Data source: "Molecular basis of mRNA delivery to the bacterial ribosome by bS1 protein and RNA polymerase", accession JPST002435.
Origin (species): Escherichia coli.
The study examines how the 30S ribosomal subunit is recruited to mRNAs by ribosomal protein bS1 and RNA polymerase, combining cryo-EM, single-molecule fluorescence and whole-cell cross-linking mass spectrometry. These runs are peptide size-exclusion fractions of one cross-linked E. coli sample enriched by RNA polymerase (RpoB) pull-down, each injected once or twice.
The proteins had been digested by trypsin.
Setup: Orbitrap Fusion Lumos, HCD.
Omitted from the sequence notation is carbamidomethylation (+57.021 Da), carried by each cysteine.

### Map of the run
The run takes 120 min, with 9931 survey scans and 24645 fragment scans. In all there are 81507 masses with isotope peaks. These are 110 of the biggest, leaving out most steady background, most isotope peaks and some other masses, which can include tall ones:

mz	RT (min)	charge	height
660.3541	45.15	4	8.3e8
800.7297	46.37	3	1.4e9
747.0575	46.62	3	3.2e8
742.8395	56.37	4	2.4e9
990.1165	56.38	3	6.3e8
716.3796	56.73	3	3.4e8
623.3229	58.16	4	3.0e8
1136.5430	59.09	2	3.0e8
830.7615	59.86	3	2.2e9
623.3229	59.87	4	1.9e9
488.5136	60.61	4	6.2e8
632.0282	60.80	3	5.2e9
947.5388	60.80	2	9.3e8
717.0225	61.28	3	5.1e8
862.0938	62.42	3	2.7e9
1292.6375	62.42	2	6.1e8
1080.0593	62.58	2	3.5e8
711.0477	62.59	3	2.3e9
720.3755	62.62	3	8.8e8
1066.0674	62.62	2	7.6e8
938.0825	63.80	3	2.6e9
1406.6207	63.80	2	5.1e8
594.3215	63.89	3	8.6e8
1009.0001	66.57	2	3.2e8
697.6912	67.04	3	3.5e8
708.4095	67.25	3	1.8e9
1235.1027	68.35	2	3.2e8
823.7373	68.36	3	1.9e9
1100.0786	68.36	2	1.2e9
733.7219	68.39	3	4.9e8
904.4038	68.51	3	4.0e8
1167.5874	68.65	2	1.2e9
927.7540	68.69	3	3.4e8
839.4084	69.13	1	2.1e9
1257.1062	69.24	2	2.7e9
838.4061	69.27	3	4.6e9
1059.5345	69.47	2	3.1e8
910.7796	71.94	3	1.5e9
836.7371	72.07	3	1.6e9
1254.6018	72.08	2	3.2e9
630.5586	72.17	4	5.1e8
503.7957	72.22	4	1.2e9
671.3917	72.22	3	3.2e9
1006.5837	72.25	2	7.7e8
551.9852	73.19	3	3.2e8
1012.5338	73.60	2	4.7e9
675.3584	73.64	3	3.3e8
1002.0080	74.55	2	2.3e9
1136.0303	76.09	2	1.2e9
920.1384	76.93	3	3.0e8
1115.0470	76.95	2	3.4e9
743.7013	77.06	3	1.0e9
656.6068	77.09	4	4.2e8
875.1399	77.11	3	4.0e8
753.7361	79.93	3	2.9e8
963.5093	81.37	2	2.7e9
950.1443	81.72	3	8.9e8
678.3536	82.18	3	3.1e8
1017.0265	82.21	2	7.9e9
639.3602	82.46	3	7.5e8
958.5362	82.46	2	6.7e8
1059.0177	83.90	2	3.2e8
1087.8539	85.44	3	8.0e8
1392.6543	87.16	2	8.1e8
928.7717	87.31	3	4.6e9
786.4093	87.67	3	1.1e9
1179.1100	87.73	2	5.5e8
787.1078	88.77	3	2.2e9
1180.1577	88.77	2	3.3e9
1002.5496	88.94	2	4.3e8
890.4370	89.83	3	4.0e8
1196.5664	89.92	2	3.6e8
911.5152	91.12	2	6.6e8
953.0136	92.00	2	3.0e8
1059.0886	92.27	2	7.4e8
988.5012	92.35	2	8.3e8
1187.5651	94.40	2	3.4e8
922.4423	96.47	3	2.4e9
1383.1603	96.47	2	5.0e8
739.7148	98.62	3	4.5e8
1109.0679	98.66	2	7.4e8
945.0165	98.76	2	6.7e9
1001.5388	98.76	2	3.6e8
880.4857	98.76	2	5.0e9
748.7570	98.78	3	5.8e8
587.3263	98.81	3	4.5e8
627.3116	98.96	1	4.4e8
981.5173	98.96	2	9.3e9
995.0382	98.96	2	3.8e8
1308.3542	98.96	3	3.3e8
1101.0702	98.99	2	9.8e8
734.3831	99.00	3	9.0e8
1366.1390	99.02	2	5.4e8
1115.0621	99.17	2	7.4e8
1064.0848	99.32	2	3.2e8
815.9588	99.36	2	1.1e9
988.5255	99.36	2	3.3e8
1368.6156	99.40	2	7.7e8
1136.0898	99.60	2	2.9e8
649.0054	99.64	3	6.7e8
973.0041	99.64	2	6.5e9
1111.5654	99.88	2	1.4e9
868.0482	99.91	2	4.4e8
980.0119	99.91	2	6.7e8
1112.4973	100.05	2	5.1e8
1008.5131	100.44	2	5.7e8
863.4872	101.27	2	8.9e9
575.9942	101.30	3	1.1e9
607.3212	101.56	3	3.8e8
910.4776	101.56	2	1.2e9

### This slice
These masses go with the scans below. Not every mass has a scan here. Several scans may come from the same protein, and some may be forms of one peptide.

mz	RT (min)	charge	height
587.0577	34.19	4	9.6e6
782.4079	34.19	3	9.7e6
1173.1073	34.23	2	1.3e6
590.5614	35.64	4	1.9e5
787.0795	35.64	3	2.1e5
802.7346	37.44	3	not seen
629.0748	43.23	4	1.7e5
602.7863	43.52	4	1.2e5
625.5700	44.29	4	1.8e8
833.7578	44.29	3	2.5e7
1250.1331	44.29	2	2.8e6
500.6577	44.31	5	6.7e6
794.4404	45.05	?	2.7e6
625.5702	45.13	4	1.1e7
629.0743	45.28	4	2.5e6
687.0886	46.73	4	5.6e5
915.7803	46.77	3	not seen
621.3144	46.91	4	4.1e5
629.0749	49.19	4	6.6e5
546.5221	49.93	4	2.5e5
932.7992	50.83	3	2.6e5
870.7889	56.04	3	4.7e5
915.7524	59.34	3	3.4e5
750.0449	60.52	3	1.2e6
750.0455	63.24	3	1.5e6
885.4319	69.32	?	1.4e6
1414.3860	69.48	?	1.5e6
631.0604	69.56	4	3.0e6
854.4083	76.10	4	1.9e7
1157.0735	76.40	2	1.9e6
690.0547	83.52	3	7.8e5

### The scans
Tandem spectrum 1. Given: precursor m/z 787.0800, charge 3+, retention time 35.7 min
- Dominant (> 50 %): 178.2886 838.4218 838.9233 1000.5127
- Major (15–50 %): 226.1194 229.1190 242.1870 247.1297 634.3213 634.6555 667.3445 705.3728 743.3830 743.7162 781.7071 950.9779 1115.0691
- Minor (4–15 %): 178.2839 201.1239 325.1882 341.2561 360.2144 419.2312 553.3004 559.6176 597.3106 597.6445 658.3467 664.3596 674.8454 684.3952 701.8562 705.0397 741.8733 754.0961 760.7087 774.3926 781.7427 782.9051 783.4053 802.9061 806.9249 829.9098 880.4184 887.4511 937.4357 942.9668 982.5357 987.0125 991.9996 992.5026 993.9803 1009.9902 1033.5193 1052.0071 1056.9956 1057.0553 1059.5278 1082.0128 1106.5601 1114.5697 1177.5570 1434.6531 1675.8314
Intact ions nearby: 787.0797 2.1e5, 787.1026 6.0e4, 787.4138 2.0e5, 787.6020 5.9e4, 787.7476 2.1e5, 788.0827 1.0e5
Best match: LKVYAGNE(me)HNHAAQQPQVLDI
Reliability: 75%
Source protein: Large ribosomal subunit protein uL13 (rplM, P0AA12), if the peptide is right
Annotated peaks:
ion	m/z
int. QP	226.1194
y_2-H2O	229.1190
b_2	242.1870
y_2	247.1297
int. PQV	325.1882
b_3	341.2561
y_3	360.2144
int. PQVLD	553.3004
y_12-H2O^2	658.3467
y_12^2	667.3445
b_12^2	674.8454
y_6	684.3952
b_13-NH3^2	701.8562
b_14^2	774.3926
b_15-NH3^2	829.9098
b_15^2	838.4218
b_15^2 isotope	838.9233
b_17^2	950.9779
b_18-NH3^2	991.9996
b_18-NH3^2 isotope	992.5026
b_18^2	1000.5127
y_18^2	1009.9902
b_19^2	1057.0553
y_19^2	1059.5278
b_20^2	1114.5697
y_20-NH3^2	1115.0691
b_15	1675.8314

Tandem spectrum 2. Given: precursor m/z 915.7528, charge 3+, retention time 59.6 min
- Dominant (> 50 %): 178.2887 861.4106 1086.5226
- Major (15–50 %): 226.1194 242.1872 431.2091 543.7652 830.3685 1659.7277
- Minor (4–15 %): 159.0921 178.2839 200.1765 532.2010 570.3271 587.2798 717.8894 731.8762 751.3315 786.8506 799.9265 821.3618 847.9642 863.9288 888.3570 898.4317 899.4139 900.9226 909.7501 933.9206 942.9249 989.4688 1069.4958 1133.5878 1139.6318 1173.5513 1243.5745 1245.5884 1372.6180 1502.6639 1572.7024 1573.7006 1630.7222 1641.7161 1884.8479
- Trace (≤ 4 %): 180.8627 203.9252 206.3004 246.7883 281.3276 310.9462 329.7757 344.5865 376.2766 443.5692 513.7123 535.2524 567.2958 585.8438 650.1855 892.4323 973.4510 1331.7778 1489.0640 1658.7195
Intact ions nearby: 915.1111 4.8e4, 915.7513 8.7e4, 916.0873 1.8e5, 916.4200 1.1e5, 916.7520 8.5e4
Best match: GNWQLVMHNYEEASPQPCAMNLR
Reliability: 90%
Source protein: Trehalose-6-phosphate hydrolase (treC, P28904)
Annotated peaks:
ion	m/z
Imm-W	159.0921
int. PQ	226.1194
y_7^2	431.2091
y_9-NH3^2	535.2524
y_9^2	543.7652
y_10^2	587.2798
b_12^2	751.3315
b_13^2	786.8506
b_14-H2O^2	821.3618
b_14^2	830.3685
y_7	861.4106
p-H2O^3	909.7501
b_16-H2O^2	933.9206
b_16^2	942.9249
y_8	989.4688
y_9-NH3	1069.4958
y_9	1086.5226
y_10	1173.5513
b_10	1243.5745
b_11	1372.6180
b_13	1572.7024
b_13 isotope	1573.7006
b_14-H2O	1641.7161
b_14	1659.7277
b_16	1884.8479

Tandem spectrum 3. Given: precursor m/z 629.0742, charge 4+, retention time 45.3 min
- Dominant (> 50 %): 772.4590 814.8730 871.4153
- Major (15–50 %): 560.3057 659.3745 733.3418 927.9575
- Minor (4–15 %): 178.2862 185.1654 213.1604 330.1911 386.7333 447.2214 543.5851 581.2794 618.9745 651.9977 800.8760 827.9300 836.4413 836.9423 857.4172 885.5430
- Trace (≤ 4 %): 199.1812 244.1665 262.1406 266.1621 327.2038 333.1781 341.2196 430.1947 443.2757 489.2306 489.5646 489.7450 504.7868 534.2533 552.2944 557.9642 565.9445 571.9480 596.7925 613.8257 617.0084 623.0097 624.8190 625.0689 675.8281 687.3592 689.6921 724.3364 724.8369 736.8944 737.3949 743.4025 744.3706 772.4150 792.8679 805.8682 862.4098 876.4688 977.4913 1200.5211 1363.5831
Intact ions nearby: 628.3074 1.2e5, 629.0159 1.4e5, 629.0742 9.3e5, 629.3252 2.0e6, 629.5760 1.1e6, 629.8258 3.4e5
Best match: HKAE(me)YTPHVDTGDYIIVLNADK
Reliability: 85%
Source protein: Large ribosomal subunit protein uL13 (rplM, P0AA12)
Annotated peaks:
ion	m/z
int. IV-CO	185.1654
int. IV	213.1604
y_2	262.1406
b_2	266.1621
int. VLN	327.2038
y_6^2	330.1911
y_3	333.1781
y_7^2	386.7333
y_4-NH3	430.1947
y_8^2	443.2757
y_4	447.2214
b_13^3	489.2306
b_13^3 isotope	489.5646
b_8^2	489.7450
b_14^3	543.5851
y_5	560.3057
b_15^3	581.2794
b_10^2	596.7925
b_16^3	618.9745
p-NH3^4	624.8190
p-NH3^4 isotope	625.0689
b_17^3	651.9977
y_6	659.3745
b_12^2	675.8281
b_18^3	689.6921
b_13-H2O^2	724.3364
b_13-H2O^2 isotope	724.8369
b_13^2	733.3418
b_6	744.3706
y_7	772.4590
b_14-H2O^2	805.8682
b_14^2	814.8730
y_15-H2O^2	827.9300
b_15-H2O^2	862.4098
b_15^2	871.4153
y_8	885.5430
b_16^2	927.9575
b_17^2	977.4913

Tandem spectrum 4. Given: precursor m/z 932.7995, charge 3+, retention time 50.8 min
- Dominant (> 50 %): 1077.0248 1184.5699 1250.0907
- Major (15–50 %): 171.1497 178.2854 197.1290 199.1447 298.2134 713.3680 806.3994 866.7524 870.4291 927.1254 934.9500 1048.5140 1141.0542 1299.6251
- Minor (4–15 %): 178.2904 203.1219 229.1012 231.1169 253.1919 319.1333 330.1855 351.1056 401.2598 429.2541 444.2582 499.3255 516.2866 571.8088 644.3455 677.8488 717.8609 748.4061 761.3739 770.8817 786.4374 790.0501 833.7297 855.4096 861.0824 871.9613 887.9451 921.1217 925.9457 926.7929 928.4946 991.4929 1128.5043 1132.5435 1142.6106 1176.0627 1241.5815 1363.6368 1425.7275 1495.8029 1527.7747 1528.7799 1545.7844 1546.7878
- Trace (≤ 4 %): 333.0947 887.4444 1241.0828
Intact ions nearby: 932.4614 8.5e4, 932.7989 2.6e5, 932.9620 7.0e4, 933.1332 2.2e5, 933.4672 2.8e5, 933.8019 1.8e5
Best match: VVVMSQGNIEQADAPDQVWREPATR
Reliability: 99%
Source protein: Sulfate/thiosulfate import ATP-binding protein CysA (cysA, Q8XBJ8)
Annotated peaks:
ion	m/z
a_2	171.1497
b_2	199.1447
int. VM-CO	203.1219
int. VM	231.1169
b_3	298.2134
int. VVM	330.1855
a_4	401.2598
b_4	429.2541
y_4	444.2582
b_5	516.2866
y_9^2	571.8088
b_6	644.3455
y_11^2	677.8488
y_12^2	713.3680
y_13^2	770.8817
y_14^2	806.3994
y_22^3	833.7297
y_23^3	866.7524
y_15^2	870.4291
y_16-H2O^2	925.9457
p-H2O^3	926.7929
p-NH3^3	927.1254
b_9	928.4946
y_16^2	934.9500
y_17^2	991.4929
y_18^2	1048.5140
y_19^2	1077.0248
y_20-NH3^2	1132.5435
y_20^2	1141.0542
y_9	1142.6106
y_21-NH3^2	1176.0627
y_21^2	1184.5699
y_22-H2O^2	1241.0828
y_22-NH3^2	1241.5815
y_22^2	1250.0907
y_23^2	1299.6251
y_12	1425.7275

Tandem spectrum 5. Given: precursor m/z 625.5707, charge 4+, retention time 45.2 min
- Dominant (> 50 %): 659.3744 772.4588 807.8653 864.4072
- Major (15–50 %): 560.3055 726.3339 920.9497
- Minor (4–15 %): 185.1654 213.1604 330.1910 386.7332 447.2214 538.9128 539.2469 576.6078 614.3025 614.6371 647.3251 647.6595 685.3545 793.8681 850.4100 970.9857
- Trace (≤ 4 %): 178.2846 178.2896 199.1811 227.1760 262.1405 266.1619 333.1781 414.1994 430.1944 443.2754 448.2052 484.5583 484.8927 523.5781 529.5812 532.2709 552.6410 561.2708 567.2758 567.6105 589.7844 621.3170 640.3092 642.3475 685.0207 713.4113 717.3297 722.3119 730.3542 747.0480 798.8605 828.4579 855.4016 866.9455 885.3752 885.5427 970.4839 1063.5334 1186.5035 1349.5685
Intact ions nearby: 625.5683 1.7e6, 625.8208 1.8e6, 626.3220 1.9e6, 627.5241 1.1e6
Relative to scan 3, the neutral mass is about 14.01 Da lighter. Shared peaks include scan 3's y_4, y_5, y_6, y_6^2, y_7, y_7^2, y_8 and y_8^2. Shifted by that mass, divided by the ion's charge: that scan's b_6 to 730.3542, b_10^2 to 589.7844, b_13^2 to 726.3339, b_13^3 to 484.5583, b_14^2 to 807.8653.
Best match: HKAEYTPHVDTGDYIIVLNADK
Reliability: 99%
Source protein: Large ribosomal subunit protein uL13 (rplM, P0AA12)
Annotated peaks:
ion	m/z
int. IV-CO	185.1654
int. II-CO	199.1811
int. IV	213.1604
int. II	227.1760
y_2	262.1405
b_2	266.1619
y_6^2	330.1910
y_3	333.1781
y_7^2	386.7332
int. LNAD	414.1994
y_4-NH3	430.1944
y_8^2	443.2754
y_4	447.2214
b_13^3	484.5583
b_13^3 isotope	484.8927
b_9^2	532.2709
b_14^3	538.9128
b_14^3 isotope	539.2469
y_5	560.3055
b_15^3	576.6078
b_10^2	589.7844
b_16^3	614.3025
b_16^3 isotope	614.6371
p-NH3^4	621.3170
b_11^2	640.3092
y_6-NH3	642.3475
b_17^3	647.3251
b_17^3 isotope	647.6595
y_6	659.3744
b_18^3	685.0207
b_13-H2O^2	717.3297
b_13^2	726.3339
b_6	730.3542
y_7	772.4588
b_14-H2O^2	798.8605
b_14^2	807.8653
b_15-H2O^2	855.4016
b_15^2	864.4072
y_8	885.5427
b_16^2	920.9497
b_17^2	970.4839
b_17^2 isotope	970.9857
b_9	1063.5334

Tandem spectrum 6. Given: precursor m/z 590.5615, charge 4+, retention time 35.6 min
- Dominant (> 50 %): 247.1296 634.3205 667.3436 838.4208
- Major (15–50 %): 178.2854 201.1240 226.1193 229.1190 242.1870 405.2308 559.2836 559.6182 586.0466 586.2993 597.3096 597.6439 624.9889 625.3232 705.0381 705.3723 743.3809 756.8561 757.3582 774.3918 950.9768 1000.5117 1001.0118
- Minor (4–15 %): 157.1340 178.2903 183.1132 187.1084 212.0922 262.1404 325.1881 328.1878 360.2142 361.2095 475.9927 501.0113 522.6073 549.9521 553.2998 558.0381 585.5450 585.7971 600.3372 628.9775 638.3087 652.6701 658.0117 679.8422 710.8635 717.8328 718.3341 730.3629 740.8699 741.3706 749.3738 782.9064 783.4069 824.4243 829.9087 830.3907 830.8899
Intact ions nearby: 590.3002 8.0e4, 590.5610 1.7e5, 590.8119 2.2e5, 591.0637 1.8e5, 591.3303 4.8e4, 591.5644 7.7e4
Best match: LKVYAGNE(me)HNHAAQQPQVLDI
Reliability: 30%
Source protein: Large ribosomal subunit protein uL13 (rplM, P0AA12), if the peptide is right
Annotated peaks:
ion	m/z
int. QP	226.1193
y_2-H2O	229.1190
b_2	242.1870
y_2	247.1296
int. PQV	325.1881
int. VLD	328.1878
y_3	360.2142
int. PQVLD	553.2998
b_15^3	559.2836
b_15^3 isotope	559.6182
p-NH3^4	586.2993
b_17^3	634.3205
y_12^2	667.3436
b_19^3	705.0381
b_19^3 isotope	705.3723
b_20^3	743.3809
b_14^2	774.3918
b_15-NH3^2	829.9087
b_15^2	838.4208
b_17^2	950.9768
b_18^2	1000.5117
b_18^2 isotope	1001.0118

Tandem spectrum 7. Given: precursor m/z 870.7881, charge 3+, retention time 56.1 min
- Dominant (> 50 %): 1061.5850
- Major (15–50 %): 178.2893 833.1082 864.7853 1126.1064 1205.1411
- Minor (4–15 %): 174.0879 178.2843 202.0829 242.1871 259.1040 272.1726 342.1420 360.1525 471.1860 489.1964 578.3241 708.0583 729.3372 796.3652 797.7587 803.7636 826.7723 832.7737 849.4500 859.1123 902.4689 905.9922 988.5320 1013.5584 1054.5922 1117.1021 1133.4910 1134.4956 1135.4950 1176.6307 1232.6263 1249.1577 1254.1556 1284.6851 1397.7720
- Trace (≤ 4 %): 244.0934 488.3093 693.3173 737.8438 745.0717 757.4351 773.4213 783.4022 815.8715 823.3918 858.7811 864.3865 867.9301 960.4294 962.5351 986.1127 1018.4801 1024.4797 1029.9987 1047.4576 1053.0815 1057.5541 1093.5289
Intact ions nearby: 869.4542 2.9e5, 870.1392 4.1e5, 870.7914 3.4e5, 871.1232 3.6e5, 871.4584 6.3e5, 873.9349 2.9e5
Best match: NSGTEPTIIHYLETPPTRDELVK
Reliability: 99%
Source protein: Arsenate reductase (arsC, P0AB96)
Annotated peaks:
ion	m/z
a_2	174.0879
b_2	202.0829
b_3	259.1040
b_4-H2O	342.1420
b_4	360.1525
b_5-H2O	471.1860
y_4	488.3093
b_5	489.1964
y_10^2	578.3241
y_21^3	803.7636
y_22^3	832.7737
y_22^3 isotope	833.1082
y_14^2	849.4500
p-H2O^3	864.7853
y_15^2	905.9922
y_16^2	962.5351
y_18-NH3^2	1053.0815
y_9	1054.5922
y_18^2	1061.5850
y_19-H2O^2	1117.1021
y_19^2	1126.1064
y_20^2	1176.6307
y_21^2	1205.1411
b_22^2	1232.6263
y_11	1284.6851
y_12	1397.7720

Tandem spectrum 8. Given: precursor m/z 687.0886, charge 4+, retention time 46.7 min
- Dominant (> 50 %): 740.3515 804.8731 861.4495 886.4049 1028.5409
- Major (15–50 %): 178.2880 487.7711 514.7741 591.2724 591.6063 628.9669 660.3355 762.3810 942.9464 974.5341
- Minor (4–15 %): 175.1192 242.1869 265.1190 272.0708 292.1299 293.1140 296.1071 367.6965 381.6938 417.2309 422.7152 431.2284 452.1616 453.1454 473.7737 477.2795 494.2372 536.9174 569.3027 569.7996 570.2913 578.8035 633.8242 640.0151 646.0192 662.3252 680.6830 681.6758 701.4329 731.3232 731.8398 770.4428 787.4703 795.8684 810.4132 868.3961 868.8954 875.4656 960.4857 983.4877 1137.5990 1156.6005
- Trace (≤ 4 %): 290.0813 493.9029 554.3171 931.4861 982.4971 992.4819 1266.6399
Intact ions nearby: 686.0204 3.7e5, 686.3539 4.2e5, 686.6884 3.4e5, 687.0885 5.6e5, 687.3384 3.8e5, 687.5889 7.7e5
Best match: VKENAGYVIYECYQPDDGDKLIR
Reliability: 99%
Source protein: Ribosomal RNA large subunit methyltransferase M (rlmM, P0ADR7)
Annotated peaks:
ion	m/z
y_1	175.1192
int. KL	242.1869
int. YE-CO	265.1190
int. EC-H2O	272.0708
int. EC	290.0813
int. YQ	292.1299
int. YE	293.1140
b_7^2	381.6938
b_8-NH3^2	422.7152
b_8^2	431.2284
int. CYQ	452.1616
int. YEC	453.1454
b_9^2	487.7711
y_12^3	493.9029
y_12^3 isotope	494.2372
y_9^2	514.7741
y_13^3	536.9174
b_10^2	569.3027
y_10-H2O^2	569.7996
y_10-NH3^2	570.2913
y_10^2	578.8035
y_14^3	591.2724
y_14^3 isotope	591.6063
y_15^3	628.9669
b_11^2	633.8242
y_11^2	660.3355
y_22^4	662.3252
y_6	701.4329
y_12-NH3^2	731.8398
y_12^2	740.3515
b_7	762.3810
y_13-H2O^2	795.8684
y_13^2	804.8731
b_8	861.4495
y_14^2	886.4049
y_8	931.4861
y_15^2	942.9464
b_9	974.5341
y_16^2	992.4819
y_9	1028.5409
b_10	1137.5990
y_10	1156.6005
b_11	1266.6399

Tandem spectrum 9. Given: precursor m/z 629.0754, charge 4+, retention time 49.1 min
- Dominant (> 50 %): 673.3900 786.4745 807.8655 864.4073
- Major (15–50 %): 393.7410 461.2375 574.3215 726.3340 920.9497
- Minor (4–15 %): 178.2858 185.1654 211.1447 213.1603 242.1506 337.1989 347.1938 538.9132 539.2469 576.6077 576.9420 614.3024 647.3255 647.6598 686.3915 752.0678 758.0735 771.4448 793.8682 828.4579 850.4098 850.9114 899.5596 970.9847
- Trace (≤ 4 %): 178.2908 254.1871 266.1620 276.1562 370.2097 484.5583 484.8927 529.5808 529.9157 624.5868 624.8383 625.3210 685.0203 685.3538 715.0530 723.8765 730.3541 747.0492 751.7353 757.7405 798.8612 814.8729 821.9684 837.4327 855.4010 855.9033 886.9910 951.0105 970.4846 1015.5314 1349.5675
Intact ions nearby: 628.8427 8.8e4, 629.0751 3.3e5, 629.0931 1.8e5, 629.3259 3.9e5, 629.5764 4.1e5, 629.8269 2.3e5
Best match: unknown

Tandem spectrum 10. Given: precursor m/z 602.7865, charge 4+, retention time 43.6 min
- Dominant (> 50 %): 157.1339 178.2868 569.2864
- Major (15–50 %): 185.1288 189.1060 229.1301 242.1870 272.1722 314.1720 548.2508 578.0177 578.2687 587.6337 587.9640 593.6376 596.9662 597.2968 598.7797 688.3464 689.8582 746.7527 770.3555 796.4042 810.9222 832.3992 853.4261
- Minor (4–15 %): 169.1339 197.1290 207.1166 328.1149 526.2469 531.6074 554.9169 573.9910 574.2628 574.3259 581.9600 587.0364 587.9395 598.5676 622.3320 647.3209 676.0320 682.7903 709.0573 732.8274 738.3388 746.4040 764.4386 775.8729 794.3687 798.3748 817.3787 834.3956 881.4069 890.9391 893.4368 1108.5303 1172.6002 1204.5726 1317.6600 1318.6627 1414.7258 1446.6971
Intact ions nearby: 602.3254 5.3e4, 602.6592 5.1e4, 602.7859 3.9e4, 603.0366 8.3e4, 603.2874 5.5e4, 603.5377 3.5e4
Best match: VPDDMAIAGFHGHDIGQVM(ox)EPR
Reliability: 90%
Source protein: HTH-type transcriptional regulator GntR (gntR, P0ACP5)
Annotated peaks:
ion	m/z
a_2	169.1339
b_2	197.1290
y_2	272.1722
b_15^3	526.2469
y_4	548.2508
y_21^4	578.0177
y_21^4 isotope	578.2687
b_17^3	587.9395
y_5	647.3209
y_21^3	770.3555
y_14^2	798.3748
b_16^2	817.3787
y_7	832.3992
b_17^2	881.4069

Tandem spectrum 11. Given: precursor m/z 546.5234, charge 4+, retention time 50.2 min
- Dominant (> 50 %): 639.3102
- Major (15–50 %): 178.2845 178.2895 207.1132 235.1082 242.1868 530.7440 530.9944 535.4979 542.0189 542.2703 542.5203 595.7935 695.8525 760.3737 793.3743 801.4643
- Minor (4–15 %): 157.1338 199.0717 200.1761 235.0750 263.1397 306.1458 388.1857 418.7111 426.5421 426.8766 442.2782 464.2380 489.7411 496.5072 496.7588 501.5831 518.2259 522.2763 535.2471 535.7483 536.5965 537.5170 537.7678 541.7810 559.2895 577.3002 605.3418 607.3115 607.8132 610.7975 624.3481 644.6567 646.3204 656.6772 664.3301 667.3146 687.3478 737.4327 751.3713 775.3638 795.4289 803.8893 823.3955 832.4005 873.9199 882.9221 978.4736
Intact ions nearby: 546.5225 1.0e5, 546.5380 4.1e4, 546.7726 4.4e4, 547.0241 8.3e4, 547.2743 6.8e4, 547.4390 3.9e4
Best match: YAALTGSELSM(ox)TFNFHHLK
Reliability: 99%
Source protein: Trehalose-6-phosphate hydrolase (treC, P28904)
Annotated peaks:
ion	m/z
a_2	207.1132
int. SM(ox)	235.0750
b_2	235.1082
y_2-H2O	242.1868
b_3	306.1458
y_10^3	426.5421
y_10^3 isotope	426.8766
y_11^3	464.2380
y_8^2	522.2763
p-H2O^4	542.0189
p-NH3^4	542.2703
p-NH3^4 isotope	542.5203
b_6-H2O	559.2895
b_6	577.3002
y_9^2	595.7935
y_10-CH4SO^2	607.3115
y_10-CH4SO^2 isotope	607.8132
y_10^2	639.3102
b_7-H2O	646.3204
b_7	664.3301
y_11^2	695.8525
y_12-H2O^2	751.3713
y_12^2	760.3737
b_8-H2O	775.3638
b_8	793.3743
y_6	795.4289
y_13^2	803.8893
y_14-H2O^2	823.3955
y_14^2	832.4005
y_15-H2O^2	873.9199
y_15^2	882.9221

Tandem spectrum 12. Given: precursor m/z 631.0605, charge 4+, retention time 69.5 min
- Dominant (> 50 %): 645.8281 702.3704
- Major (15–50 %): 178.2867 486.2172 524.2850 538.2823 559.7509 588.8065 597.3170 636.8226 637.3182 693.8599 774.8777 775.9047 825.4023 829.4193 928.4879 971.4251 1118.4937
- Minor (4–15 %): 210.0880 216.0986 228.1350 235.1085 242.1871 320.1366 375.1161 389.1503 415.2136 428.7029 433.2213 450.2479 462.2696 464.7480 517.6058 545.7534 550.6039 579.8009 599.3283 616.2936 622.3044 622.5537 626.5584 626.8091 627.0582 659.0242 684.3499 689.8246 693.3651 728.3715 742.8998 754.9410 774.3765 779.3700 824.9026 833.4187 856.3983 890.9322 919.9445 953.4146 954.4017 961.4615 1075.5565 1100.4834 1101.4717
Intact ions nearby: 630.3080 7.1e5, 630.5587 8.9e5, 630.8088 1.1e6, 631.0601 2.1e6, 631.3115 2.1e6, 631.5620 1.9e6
Best match: QHALFSGDDFLNTFVTEHSSIR
Reliability: 99%
Source protein: Enterobactin synthase component E (entE, P10378)
Annotated peaks:
ion	m/z
int. NT	216.0986
int. LN	228.1350
int. FS	235.1085
b_3-NH3	320.1366
int. SGDD	375.1161
y_7^2	415.2136
b_8^2	428.7029
b_4-NH3	433.2213
b_4	450.2479
y_4	462.2696
y_8^2	464.7480
b_9^2	486.2172
y_13^3	517.6058
y_9^2	538.2823
b_10^2	559.7509
y_10-H2O^2	579.8009
y_10^2	588.8065
b_5	597.3170
y_5	599.3283
b_11^2	616.2936
p-H2O^4	626.5584
p-NH3^4	626.8091
p-NH3^4 isotope	627.0582
y_11-H2O^2	636.8226
y_11-NH3^2	637.3182
y_11^2	645.8281
b_6	684.3499
y_12-H2O^2	693.3651
y_12-NH3^2	693.8599
y_12^2	702.3704
y_6	728.3715
y_13^2	775.9047
y_14-NH3^2	824.9026
y_14-NH3^2 isotope	825.4023
y_7	829.4193
y_14^2	833.4187
b_8	856.3983
y_15^2	890.9322
y_8	928.4879
b_9-H2O	953.4146
b_9-NH3	954.4017
b_9	971.4251
y_9	1075.5565
b_10-H2O	1100.4834
b_10-NH3	1101.4717
b_10	1118.4937

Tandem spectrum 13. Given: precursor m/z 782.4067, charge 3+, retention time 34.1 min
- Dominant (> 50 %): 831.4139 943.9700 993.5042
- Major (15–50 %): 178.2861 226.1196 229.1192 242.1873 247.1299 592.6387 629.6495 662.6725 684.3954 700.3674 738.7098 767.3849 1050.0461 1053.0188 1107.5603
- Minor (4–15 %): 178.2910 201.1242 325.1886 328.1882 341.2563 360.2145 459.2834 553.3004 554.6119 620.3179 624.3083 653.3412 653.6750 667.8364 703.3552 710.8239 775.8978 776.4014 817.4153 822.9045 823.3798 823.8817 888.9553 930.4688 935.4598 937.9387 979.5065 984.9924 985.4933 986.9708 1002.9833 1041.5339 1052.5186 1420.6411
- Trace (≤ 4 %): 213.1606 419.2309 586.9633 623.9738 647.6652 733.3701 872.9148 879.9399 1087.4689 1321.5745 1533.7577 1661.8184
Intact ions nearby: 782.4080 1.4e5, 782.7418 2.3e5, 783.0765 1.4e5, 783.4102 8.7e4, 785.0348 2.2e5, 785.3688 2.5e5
Best match: LKVYAGNEHNHAAQQPQVLDI
Reliability: 99%
Source protein: Large ribosomal subunit protein uL13 (rplM, P0AA12)
Annotated peaks:
ion	m/z
int. VL	213.1606
int. QP	226.1196
y_2-H2O	229.1192
b_2	242.1873
y_2	247.1299
int. PQV	325.1886
int. VLD	328.1882
b_3	341.2563
y_3	360.2145
y_4	459.2834
int. PQVLD	553.3004
b_12^2	667.8364
y_6	684.3954
b_13^2	703.3552
b_14^2	767.3849
p-H2O^3	776.4014
b_15-NH3^2	822.9045
b_15^2	831.4139
b_16^2	879.9399
b_17-NH3^2	935.4598
b_17^2	943.9700
b_18-NH3^2	984.9924
b_18-NH3^2 isotope	985.4933
b_18^2	993.5042
y_18^2	1002.9833
b_19-NH3^2	1041.5339
b_19^2	1050.0461
y_19^2	1052.5186
y_19^2 isotope	1053.0188
b_20^2	1107.5603
b_14	1533.7577
b_15	1661.8184

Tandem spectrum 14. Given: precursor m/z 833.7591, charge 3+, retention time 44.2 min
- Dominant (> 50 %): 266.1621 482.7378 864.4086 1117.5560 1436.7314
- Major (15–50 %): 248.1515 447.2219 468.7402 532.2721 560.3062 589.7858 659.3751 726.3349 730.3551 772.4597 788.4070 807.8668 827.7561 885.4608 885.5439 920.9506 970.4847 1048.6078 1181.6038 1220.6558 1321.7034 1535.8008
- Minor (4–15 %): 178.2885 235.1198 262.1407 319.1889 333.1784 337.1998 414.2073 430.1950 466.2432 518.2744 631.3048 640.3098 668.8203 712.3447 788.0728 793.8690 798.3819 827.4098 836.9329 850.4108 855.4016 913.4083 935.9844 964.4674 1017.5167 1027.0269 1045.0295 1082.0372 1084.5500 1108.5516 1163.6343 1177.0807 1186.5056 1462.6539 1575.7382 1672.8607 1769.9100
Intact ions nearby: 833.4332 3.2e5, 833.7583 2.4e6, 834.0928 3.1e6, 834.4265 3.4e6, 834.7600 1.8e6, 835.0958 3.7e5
Same neutral mass as scan 5, at another charge. The peaks in common include that scan's b_17^2, y_2, y_3, y_4, y_5, y_6, y_7 and y_8.
Best match: HKAEYTPHVDTGDYIIVLNADK
Reliability: 99%
Source protein: Large ribosomal subunit protein uL13 (rplM, P0AA12)
Annotated peaks:
ion	m/z
int. PH	235.1198
b_2-H2O	248.1515
y_2	262.1407
b_2	266.1621
b_3-H2O	319.1889
y_3	333.1784
b_3	337.1998
b_7^2	414.2073
y_4-NH3	430.1950
y_4	447.2219
b_4	466.2432
b_8^2	482.7378
b_9^2	532.2721
y_5	560.3062
b_10^2	589.7858
b_11-H2O^2	631.3048
b_11^2	640.3098
y_6	659.3751
b_12^2	668.8203
b_6-H2O	712.3447
b_13^2	726.3349
b_6	730.3551
y_7	772.4597
y_21^3	788.0728
y_21^3 isotope	788.4070
b_14^2	807.8668
b_7	827.4098
p-H2O^3	827.7561
y_15^2	836.9329
b_15-H2O^2	855.4016
b_15^2	864.4086
y_16^2	885.4608
y_8	885.5439
b_16^2	920.9506
y_17^2	935.9844
b_8	964.4674
b_17^2	970.4847
y_18^2	1017.5167
b_18^2	1027.0269
y_9	1048.6078
y_19^2	1082.0372
y_20-H2O^2	1108.5516
y_20^2	1117.5560
y_10	1163.6343
b_21^2	1177.0807
y_21^2	1181.6038
y_11	1220.6558
y_12	1321.7034
y_13	1436.7314
y_14	1535.8008
y_15	1672.8607
y_16	1769.9100

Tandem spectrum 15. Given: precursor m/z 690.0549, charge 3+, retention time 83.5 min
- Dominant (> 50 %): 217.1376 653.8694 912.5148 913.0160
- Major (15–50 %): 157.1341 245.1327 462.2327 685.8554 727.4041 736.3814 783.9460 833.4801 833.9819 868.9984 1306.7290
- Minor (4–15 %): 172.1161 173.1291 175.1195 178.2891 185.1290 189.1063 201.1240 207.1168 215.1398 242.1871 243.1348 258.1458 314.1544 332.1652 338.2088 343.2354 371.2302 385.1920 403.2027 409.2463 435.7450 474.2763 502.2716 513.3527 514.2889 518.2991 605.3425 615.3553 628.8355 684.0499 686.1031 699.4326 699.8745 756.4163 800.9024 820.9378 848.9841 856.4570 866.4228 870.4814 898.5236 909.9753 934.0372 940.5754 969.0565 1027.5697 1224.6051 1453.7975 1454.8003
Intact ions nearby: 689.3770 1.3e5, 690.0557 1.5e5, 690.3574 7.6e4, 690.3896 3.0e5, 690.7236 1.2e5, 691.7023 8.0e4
Best match: LMSAVLKQQGLPAAWLDAR
Reliability: 40%
Annotated peaks:
ion	m/z
y_1	175.1195
a_2	217.1376
b_2	245.1327
int. SAV	258.1458
b_3-H2O	314.1544
b_3	332.1652
int. SAVL	371.2302
b_4-H2O	385.1920
b_4	403.2027
a_5	474.2763
b_5	502.2716
b_6	615.3553
p-H2O^3	684.0499
y_13^2	727.4041
y_14^2	783.9460
y_15^2	833.4801
y_15^2 isotope	833.9819
y_16^2	868.9984
y_17^2	912.5148
y_17^2 isotope	913.0160
y_13	1453.7975
y_13 isotope	1454.8003

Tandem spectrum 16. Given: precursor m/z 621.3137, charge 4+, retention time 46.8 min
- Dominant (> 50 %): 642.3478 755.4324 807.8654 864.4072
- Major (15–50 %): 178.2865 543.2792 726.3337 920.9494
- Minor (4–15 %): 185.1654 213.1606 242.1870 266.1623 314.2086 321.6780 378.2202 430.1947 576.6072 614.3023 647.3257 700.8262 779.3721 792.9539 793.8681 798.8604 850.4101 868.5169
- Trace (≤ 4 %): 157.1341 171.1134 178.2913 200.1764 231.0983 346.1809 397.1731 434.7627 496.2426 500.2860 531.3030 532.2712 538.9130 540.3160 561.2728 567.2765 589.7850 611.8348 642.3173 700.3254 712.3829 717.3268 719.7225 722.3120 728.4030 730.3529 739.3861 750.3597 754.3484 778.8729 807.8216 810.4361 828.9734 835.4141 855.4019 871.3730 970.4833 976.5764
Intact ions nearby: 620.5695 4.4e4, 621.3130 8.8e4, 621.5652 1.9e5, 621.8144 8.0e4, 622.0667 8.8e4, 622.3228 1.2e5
Against scan 5, the neutral mass is about 17.03 Da lighter. The peaks in common include that scan's b_14^2, b_14^3, b_15^2, b_15^3, b_16^2, b_16^3, b_17^2 and b_17^3. Shifted by that mass, divided by the ion's charge: scan 5's y_4 to 430.1947, y_5 to 543.2792, y_6 to 642.3478, y_6^2 to 321.6780, y_7 to 755.4324.
Best match: HKAEYTPHVDTGDYIIVLN(-nh3)ADK
Reliability: 65%
Source protein: Large ribosomal subunit protein uL13 (rplM, P0AA12), if the peptide is right
Annotated peaks:
ion	m/z
int. IV-CO	185.1654
int. IV	213.1606
b_2	266.1623
y_6^2	321.6780
y_7^2	378.2202
int. LN(-nh3)AD	397.1731
y_4	430.1947
y_8^2	434.7627
b_9^2	532.2712
b_14^3	538.9130
y_5	543.2792
b_15^3	576.6072
b_10^2	589.7850
b_16^3	614.3023
y_6	642.3478
b_17^3	647.3257
b_13-H2O^2	717.3268
b_13^2	726.3337
b_6	730.3529
y_7	755.4324
b_14-H2O^2	798.8604
b_14^2	807.8654
b_15-H2O^2	855.4019
b_15^2	864.4072
y_8	868.5169
b_16^2	920.9494
b_17^2	970.4833

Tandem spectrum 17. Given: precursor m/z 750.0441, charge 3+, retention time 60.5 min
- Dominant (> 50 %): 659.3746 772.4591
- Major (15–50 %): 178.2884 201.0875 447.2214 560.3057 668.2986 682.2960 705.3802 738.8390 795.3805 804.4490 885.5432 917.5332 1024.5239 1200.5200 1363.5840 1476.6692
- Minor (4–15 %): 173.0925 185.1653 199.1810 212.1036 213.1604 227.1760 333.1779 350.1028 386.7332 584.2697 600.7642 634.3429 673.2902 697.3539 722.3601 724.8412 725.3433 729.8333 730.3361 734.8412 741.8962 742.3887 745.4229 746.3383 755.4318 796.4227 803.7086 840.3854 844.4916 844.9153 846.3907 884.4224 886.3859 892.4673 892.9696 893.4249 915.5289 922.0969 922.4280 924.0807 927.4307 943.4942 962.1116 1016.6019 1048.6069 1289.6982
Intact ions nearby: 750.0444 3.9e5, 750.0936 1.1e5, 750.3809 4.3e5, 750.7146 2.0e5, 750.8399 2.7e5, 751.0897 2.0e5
Best match: unidentified

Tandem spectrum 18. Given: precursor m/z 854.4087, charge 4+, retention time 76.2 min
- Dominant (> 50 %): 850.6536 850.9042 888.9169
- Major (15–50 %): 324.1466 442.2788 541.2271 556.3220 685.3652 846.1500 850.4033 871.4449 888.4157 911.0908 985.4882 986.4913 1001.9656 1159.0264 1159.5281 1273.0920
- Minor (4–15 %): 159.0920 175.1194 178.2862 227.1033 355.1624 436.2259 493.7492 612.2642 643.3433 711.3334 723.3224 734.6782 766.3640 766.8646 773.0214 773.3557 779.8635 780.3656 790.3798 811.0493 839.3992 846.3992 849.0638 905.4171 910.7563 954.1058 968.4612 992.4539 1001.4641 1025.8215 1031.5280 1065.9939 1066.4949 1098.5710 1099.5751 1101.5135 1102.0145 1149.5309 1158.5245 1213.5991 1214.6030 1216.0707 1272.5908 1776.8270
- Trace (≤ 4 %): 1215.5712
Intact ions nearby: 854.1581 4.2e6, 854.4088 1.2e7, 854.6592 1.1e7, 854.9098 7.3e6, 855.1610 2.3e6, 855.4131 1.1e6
Best match: WHAESEQ(deam)YYLHLFAPEQADLNWENPAVR
Reliability: 80%
Source protein: Trehalose-6-phosphate hydrolase (treC, P28904), if the peptide is right
Annotated peaks:
ion	m/z
Imm-W	159.0920
y_1	175.1194
int. PE	227.1033
b_2	324.1466
int. PEQ	355.1624
y_7^2	436.2259
y_4	442.2788
int. PEQAD	541.2271
y_5	556.3220
y_6	685.3652
b_11^2	723.3224
b_18^3	734.6782
b_19^3	773.0214
b_19^3 isotope	773.3557
b_12^2	779.8635
b_12^2 isotope	780.3656
y_15-H2O^2	846.3992
y_7	871.4449
b_14^2	888.9169
b_22^3	910.7563
b_22^3 isotope	911.0908
y_8-NH3	968.4612
y_8	985.4882
y_8 isotope	986.4913
b_16^2	1001.9656
b_17^2	1065.9939
b_17^2 isotope	1066.4949
y_9	1098.5710
y_9 isotope	1099.5751
b_18^2	1101.5135
b_18^2 isotope	1102.0145
b_19^2	1159.0264
b_19^2 isotope	1159.5281
y_10	1213.5991
b_20^2	1215.5712
b_21^2	1272.5908
b_21^2 isotope	1273.0920
b_14	1776.8270

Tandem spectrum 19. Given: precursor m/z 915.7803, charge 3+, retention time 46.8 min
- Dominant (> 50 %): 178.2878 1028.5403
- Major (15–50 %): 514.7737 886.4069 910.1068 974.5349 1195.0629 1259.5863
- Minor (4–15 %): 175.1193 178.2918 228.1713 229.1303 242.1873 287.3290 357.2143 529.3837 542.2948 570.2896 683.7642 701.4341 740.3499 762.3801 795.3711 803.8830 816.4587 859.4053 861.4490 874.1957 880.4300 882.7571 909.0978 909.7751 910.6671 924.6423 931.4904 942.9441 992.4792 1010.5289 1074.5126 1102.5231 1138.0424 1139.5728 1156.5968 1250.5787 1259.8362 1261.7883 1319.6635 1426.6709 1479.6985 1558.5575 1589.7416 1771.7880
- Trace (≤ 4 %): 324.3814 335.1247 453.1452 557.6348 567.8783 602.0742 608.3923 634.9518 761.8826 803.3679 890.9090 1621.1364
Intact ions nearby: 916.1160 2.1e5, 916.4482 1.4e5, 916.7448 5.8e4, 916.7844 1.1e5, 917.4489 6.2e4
The same neutral mass as scan 8, in a different charge state and at about the same time. The peaks in common include that scan's y_8, y_9, y_9^2, y_10, y_12^2, y_14^2, y_15^2 and y_16^2.
Best match: VKENAGYVIYECYQPDDGDKLIR
Reliability: 99%
Source protein: Ribosomal RNA large subunit methyltransferase M (rlmM, P0ADR7)
Annotated peaks:
ion	m/z
y_1	175.1193
b_2	228.1713
int. KL	242.1873
b_3	357.2143
int. YEC	453.1452
y_9^2	514.7737
y_4	529.3837
b_5	542.2948
y_10-NH3^2	570.2896
y_6	701.4341
y_12^2	740.3499
b_7	762.3801
b_13^2	795.3711
y_7	816.4587
b_14^2	859.4053
b_8	861.4490
y_22^3	882.7571
y_14^2	886.4069
p-H2O^3	909.7751
p-NH3^3	910.1068
y_8	931.4904
y_15^2	942.9441
b_9	974.5349
y_16^2	992.4792
y_9-H2O	1010.5289
y_9	1028.5403
y_18^2	1102.5231
y_19^2	1138.0424
y_10-NH3	1139.5728
y_10	1156.5968
y_20^2	1195.0629
y_21-H2O^2	1250.5787
y_21^2	1259.5863
y_11	1319.6635
b_12	1426.6709
y_12	1479.6985
b_13	1589.7416
y_14	1771.7880

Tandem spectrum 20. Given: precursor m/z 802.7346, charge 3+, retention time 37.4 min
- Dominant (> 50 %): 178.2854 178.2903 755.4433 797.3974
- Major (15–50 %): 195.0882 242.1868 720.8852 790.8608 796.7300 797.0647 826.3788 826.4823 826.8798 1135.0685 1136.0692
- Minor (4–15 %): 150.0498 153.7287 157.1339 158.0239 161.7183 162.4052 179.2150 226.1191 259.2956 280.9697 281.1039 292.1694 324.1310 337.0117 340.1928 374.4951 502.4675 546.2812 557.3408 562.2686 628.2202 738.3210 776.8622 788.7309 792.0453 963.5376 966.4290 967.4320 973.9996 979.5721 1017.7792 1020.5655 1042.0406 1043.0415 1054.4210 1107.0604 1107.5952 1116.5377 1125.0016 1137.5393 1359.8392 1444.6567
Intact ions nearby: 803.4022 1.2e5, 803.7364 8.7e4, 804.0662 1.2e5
Best match: HGETQANIDGLYSGHAPTPLTAR
Reliability: 99%
Source protein: Adenosylcobalamin/alpha-ribazole phosphatase (cobC, P52086)
Annotated peaks:
ion	m/z
b_2	195.0882
b_3	324.1310
y_5	557.3408
y_14^2	720.8852
b_7	738.3210
y_7	755.4433
b_15^2	790.8608
p-H2O^3	796.7300
p-NH3^3	797.0647
p-NH3^3 isotope	797.3974
b_16^2	826.3788
y_8	826.4823
b_16^2 isotope	826.8798
y_9	963.5376
b_9	966.4290
y_10	1020.5655
y_20^2	1042.0406
y_11	1107.5952
b_22^2	1116.5377
y_22^2	1135.0685

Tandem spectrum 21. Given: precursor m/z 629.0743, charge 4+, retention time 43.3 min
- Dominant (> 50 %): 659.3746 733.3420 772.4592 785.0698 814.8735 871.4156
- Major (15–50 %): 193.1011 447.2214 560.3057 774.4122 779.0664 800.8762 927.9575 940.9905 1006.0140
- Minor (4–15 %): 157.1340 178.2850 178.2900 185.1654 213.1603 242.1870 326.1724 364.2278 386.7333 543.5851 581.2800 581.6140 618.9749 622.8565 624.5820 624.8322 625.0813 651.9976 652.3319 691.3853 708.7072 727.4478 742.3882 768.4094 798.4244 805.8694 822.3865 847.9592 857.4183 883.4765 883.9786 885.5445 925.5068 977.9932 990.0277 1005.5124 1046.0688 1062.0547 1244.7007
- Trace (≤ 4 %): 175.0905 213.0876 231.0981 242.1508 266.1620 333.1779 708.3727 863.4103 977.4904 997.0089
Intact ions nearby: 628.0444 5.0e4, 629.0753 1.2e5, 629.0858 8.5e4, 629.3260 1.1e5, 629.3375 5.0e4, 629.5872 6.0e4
Best match: unidentified

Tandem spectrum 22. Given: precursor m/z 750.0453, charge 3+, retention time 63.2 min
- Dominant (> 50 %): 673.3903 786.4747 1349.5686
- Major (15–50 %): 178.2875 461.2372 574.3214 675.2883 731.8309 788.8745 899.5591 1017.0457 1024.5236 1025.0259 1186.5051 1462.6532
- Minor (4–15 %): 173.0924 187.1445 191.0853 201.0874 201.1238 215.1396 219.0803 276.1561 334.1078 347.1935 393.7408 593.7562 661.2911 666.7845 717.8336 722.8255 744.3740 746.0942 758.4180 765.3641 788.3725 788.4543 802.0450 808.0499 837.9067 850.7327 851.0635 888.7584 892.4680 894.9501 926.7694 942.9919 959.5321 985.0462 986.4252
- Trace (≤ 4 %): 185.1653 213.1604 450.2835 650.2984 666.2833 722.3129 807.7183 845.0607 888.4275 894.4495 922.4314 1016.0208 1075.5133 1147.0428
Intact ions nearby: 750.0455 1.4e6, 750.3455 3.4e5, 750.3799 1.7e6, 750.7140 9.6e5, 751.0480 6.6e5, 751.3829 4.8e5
Best match: none found

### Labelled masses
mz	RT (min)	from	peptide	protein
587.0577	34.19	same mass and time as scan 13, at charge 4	LKVYAGNEHNHAAQQPQVLDI	rplM
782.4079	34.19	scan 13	LKVYAGNEHNHAAQQPQVLDI	rplM
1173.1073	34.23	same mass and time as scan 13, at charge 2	LKVYAGNEHNHAAQQPQVLDI	rplM
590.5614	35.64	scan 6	LKVYAGNE(me)HNHAAQQPQVLDI (only a guess)	rplM, if the peptide is right
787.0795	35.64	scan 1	LKVYAGNE(me)HNHAAQQPQVLDI (uncertain)	rplM, if the peptide is right
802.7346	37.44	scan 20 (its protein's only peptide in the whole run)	HGETQANIDGLYSGHAPTPLTAR	cobC (rests on one peptide)
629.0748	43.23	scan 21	not assigned	-
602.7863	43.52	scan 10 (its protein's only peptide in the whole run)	VPDDMAIAGFHGHDIGQVM(ox)EPR	gntR (rests on one peptide)
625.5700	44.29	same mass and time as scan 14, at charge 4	HKAEYTPHVDTGDYIIVLNADK	rplM
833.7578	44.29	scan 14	HKAEYTPHVDTGDYIIVLNADK	rplM
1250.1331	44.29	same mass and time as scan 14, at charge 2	HKAEYTPHVDTGDYIIVLNADK	rplM
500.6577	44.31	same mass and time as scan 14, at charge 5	HKAEYTPHVDTGDYIIVLNADK	rplM
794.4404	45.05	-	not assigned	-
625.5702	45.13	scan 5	HKAEYTPHVDTGDYIIVLNADK	rplM
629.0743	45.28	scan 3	HKAE(me)YTPHVDTGDYIIVLNADK	rplM
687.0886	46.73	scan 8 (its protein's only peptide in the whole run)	VKENAGYVIYECYQPDDGDKLIR	rlmM (rests on one peptide)
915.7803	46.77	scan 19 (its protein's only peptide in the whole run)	VKENAGYVIYECYQPDDGDKLIR	rlmM (rests on one peptide)
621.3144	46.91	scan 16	HKAEYTPHVDTGDYIIVLN(-nh3)ADK (uncertain)	rplM, if the peptide is right
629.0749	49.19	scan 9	not assigned	-
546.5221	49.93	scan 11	YAALTGSELSM(ox)TFNFHHLK	treC
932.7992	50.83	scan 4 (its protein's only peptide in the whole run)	VVVMSQGNIEQADAPDQVWREPATR	cysA (rests on one peptide)
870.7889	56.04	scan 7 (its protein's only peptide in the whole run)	NSGTEPTIIHYLETPPTRDELVK	arsC (rests on one peptide)
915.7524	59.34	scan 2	GNWQLVMHNYEEASPQPCAMNLR	treC
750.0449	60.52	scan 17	not assigned	-
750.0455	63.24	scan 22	not assigned	-
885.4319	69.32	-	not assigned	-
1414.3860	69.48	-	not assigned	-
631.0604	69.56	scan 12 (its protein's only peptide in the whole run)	QHALFSGDDFLNTFVTEHSSIR	entE (rests on one peptide)
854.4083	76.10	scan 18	WHAESEQ(deam)YYLHLFAPEQADLNWENPAVR (uncertain)	treC, if the peptide is right
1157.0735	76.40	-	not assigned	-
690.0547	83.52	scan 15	LMSAVLKQQGLPAAWLDAR (only a guess)	-

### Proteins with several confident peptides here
- Scans 2 and 11: 2 peptides of Trehalose-6-phosphate hydrolase (treC, P28904). These scans cover residues 263-281 and 519-541 of its 551 residues. Scan 18 may belong here too.
- Scans 3, 5, 13 and 14: 2 peptides of Large ribosomal subunit protein uL13 (rplM, P0AA12). These scans cover residues 40-61 and 122-142 of its 142 residues. Scans 1, 6 and 16 may belong here too.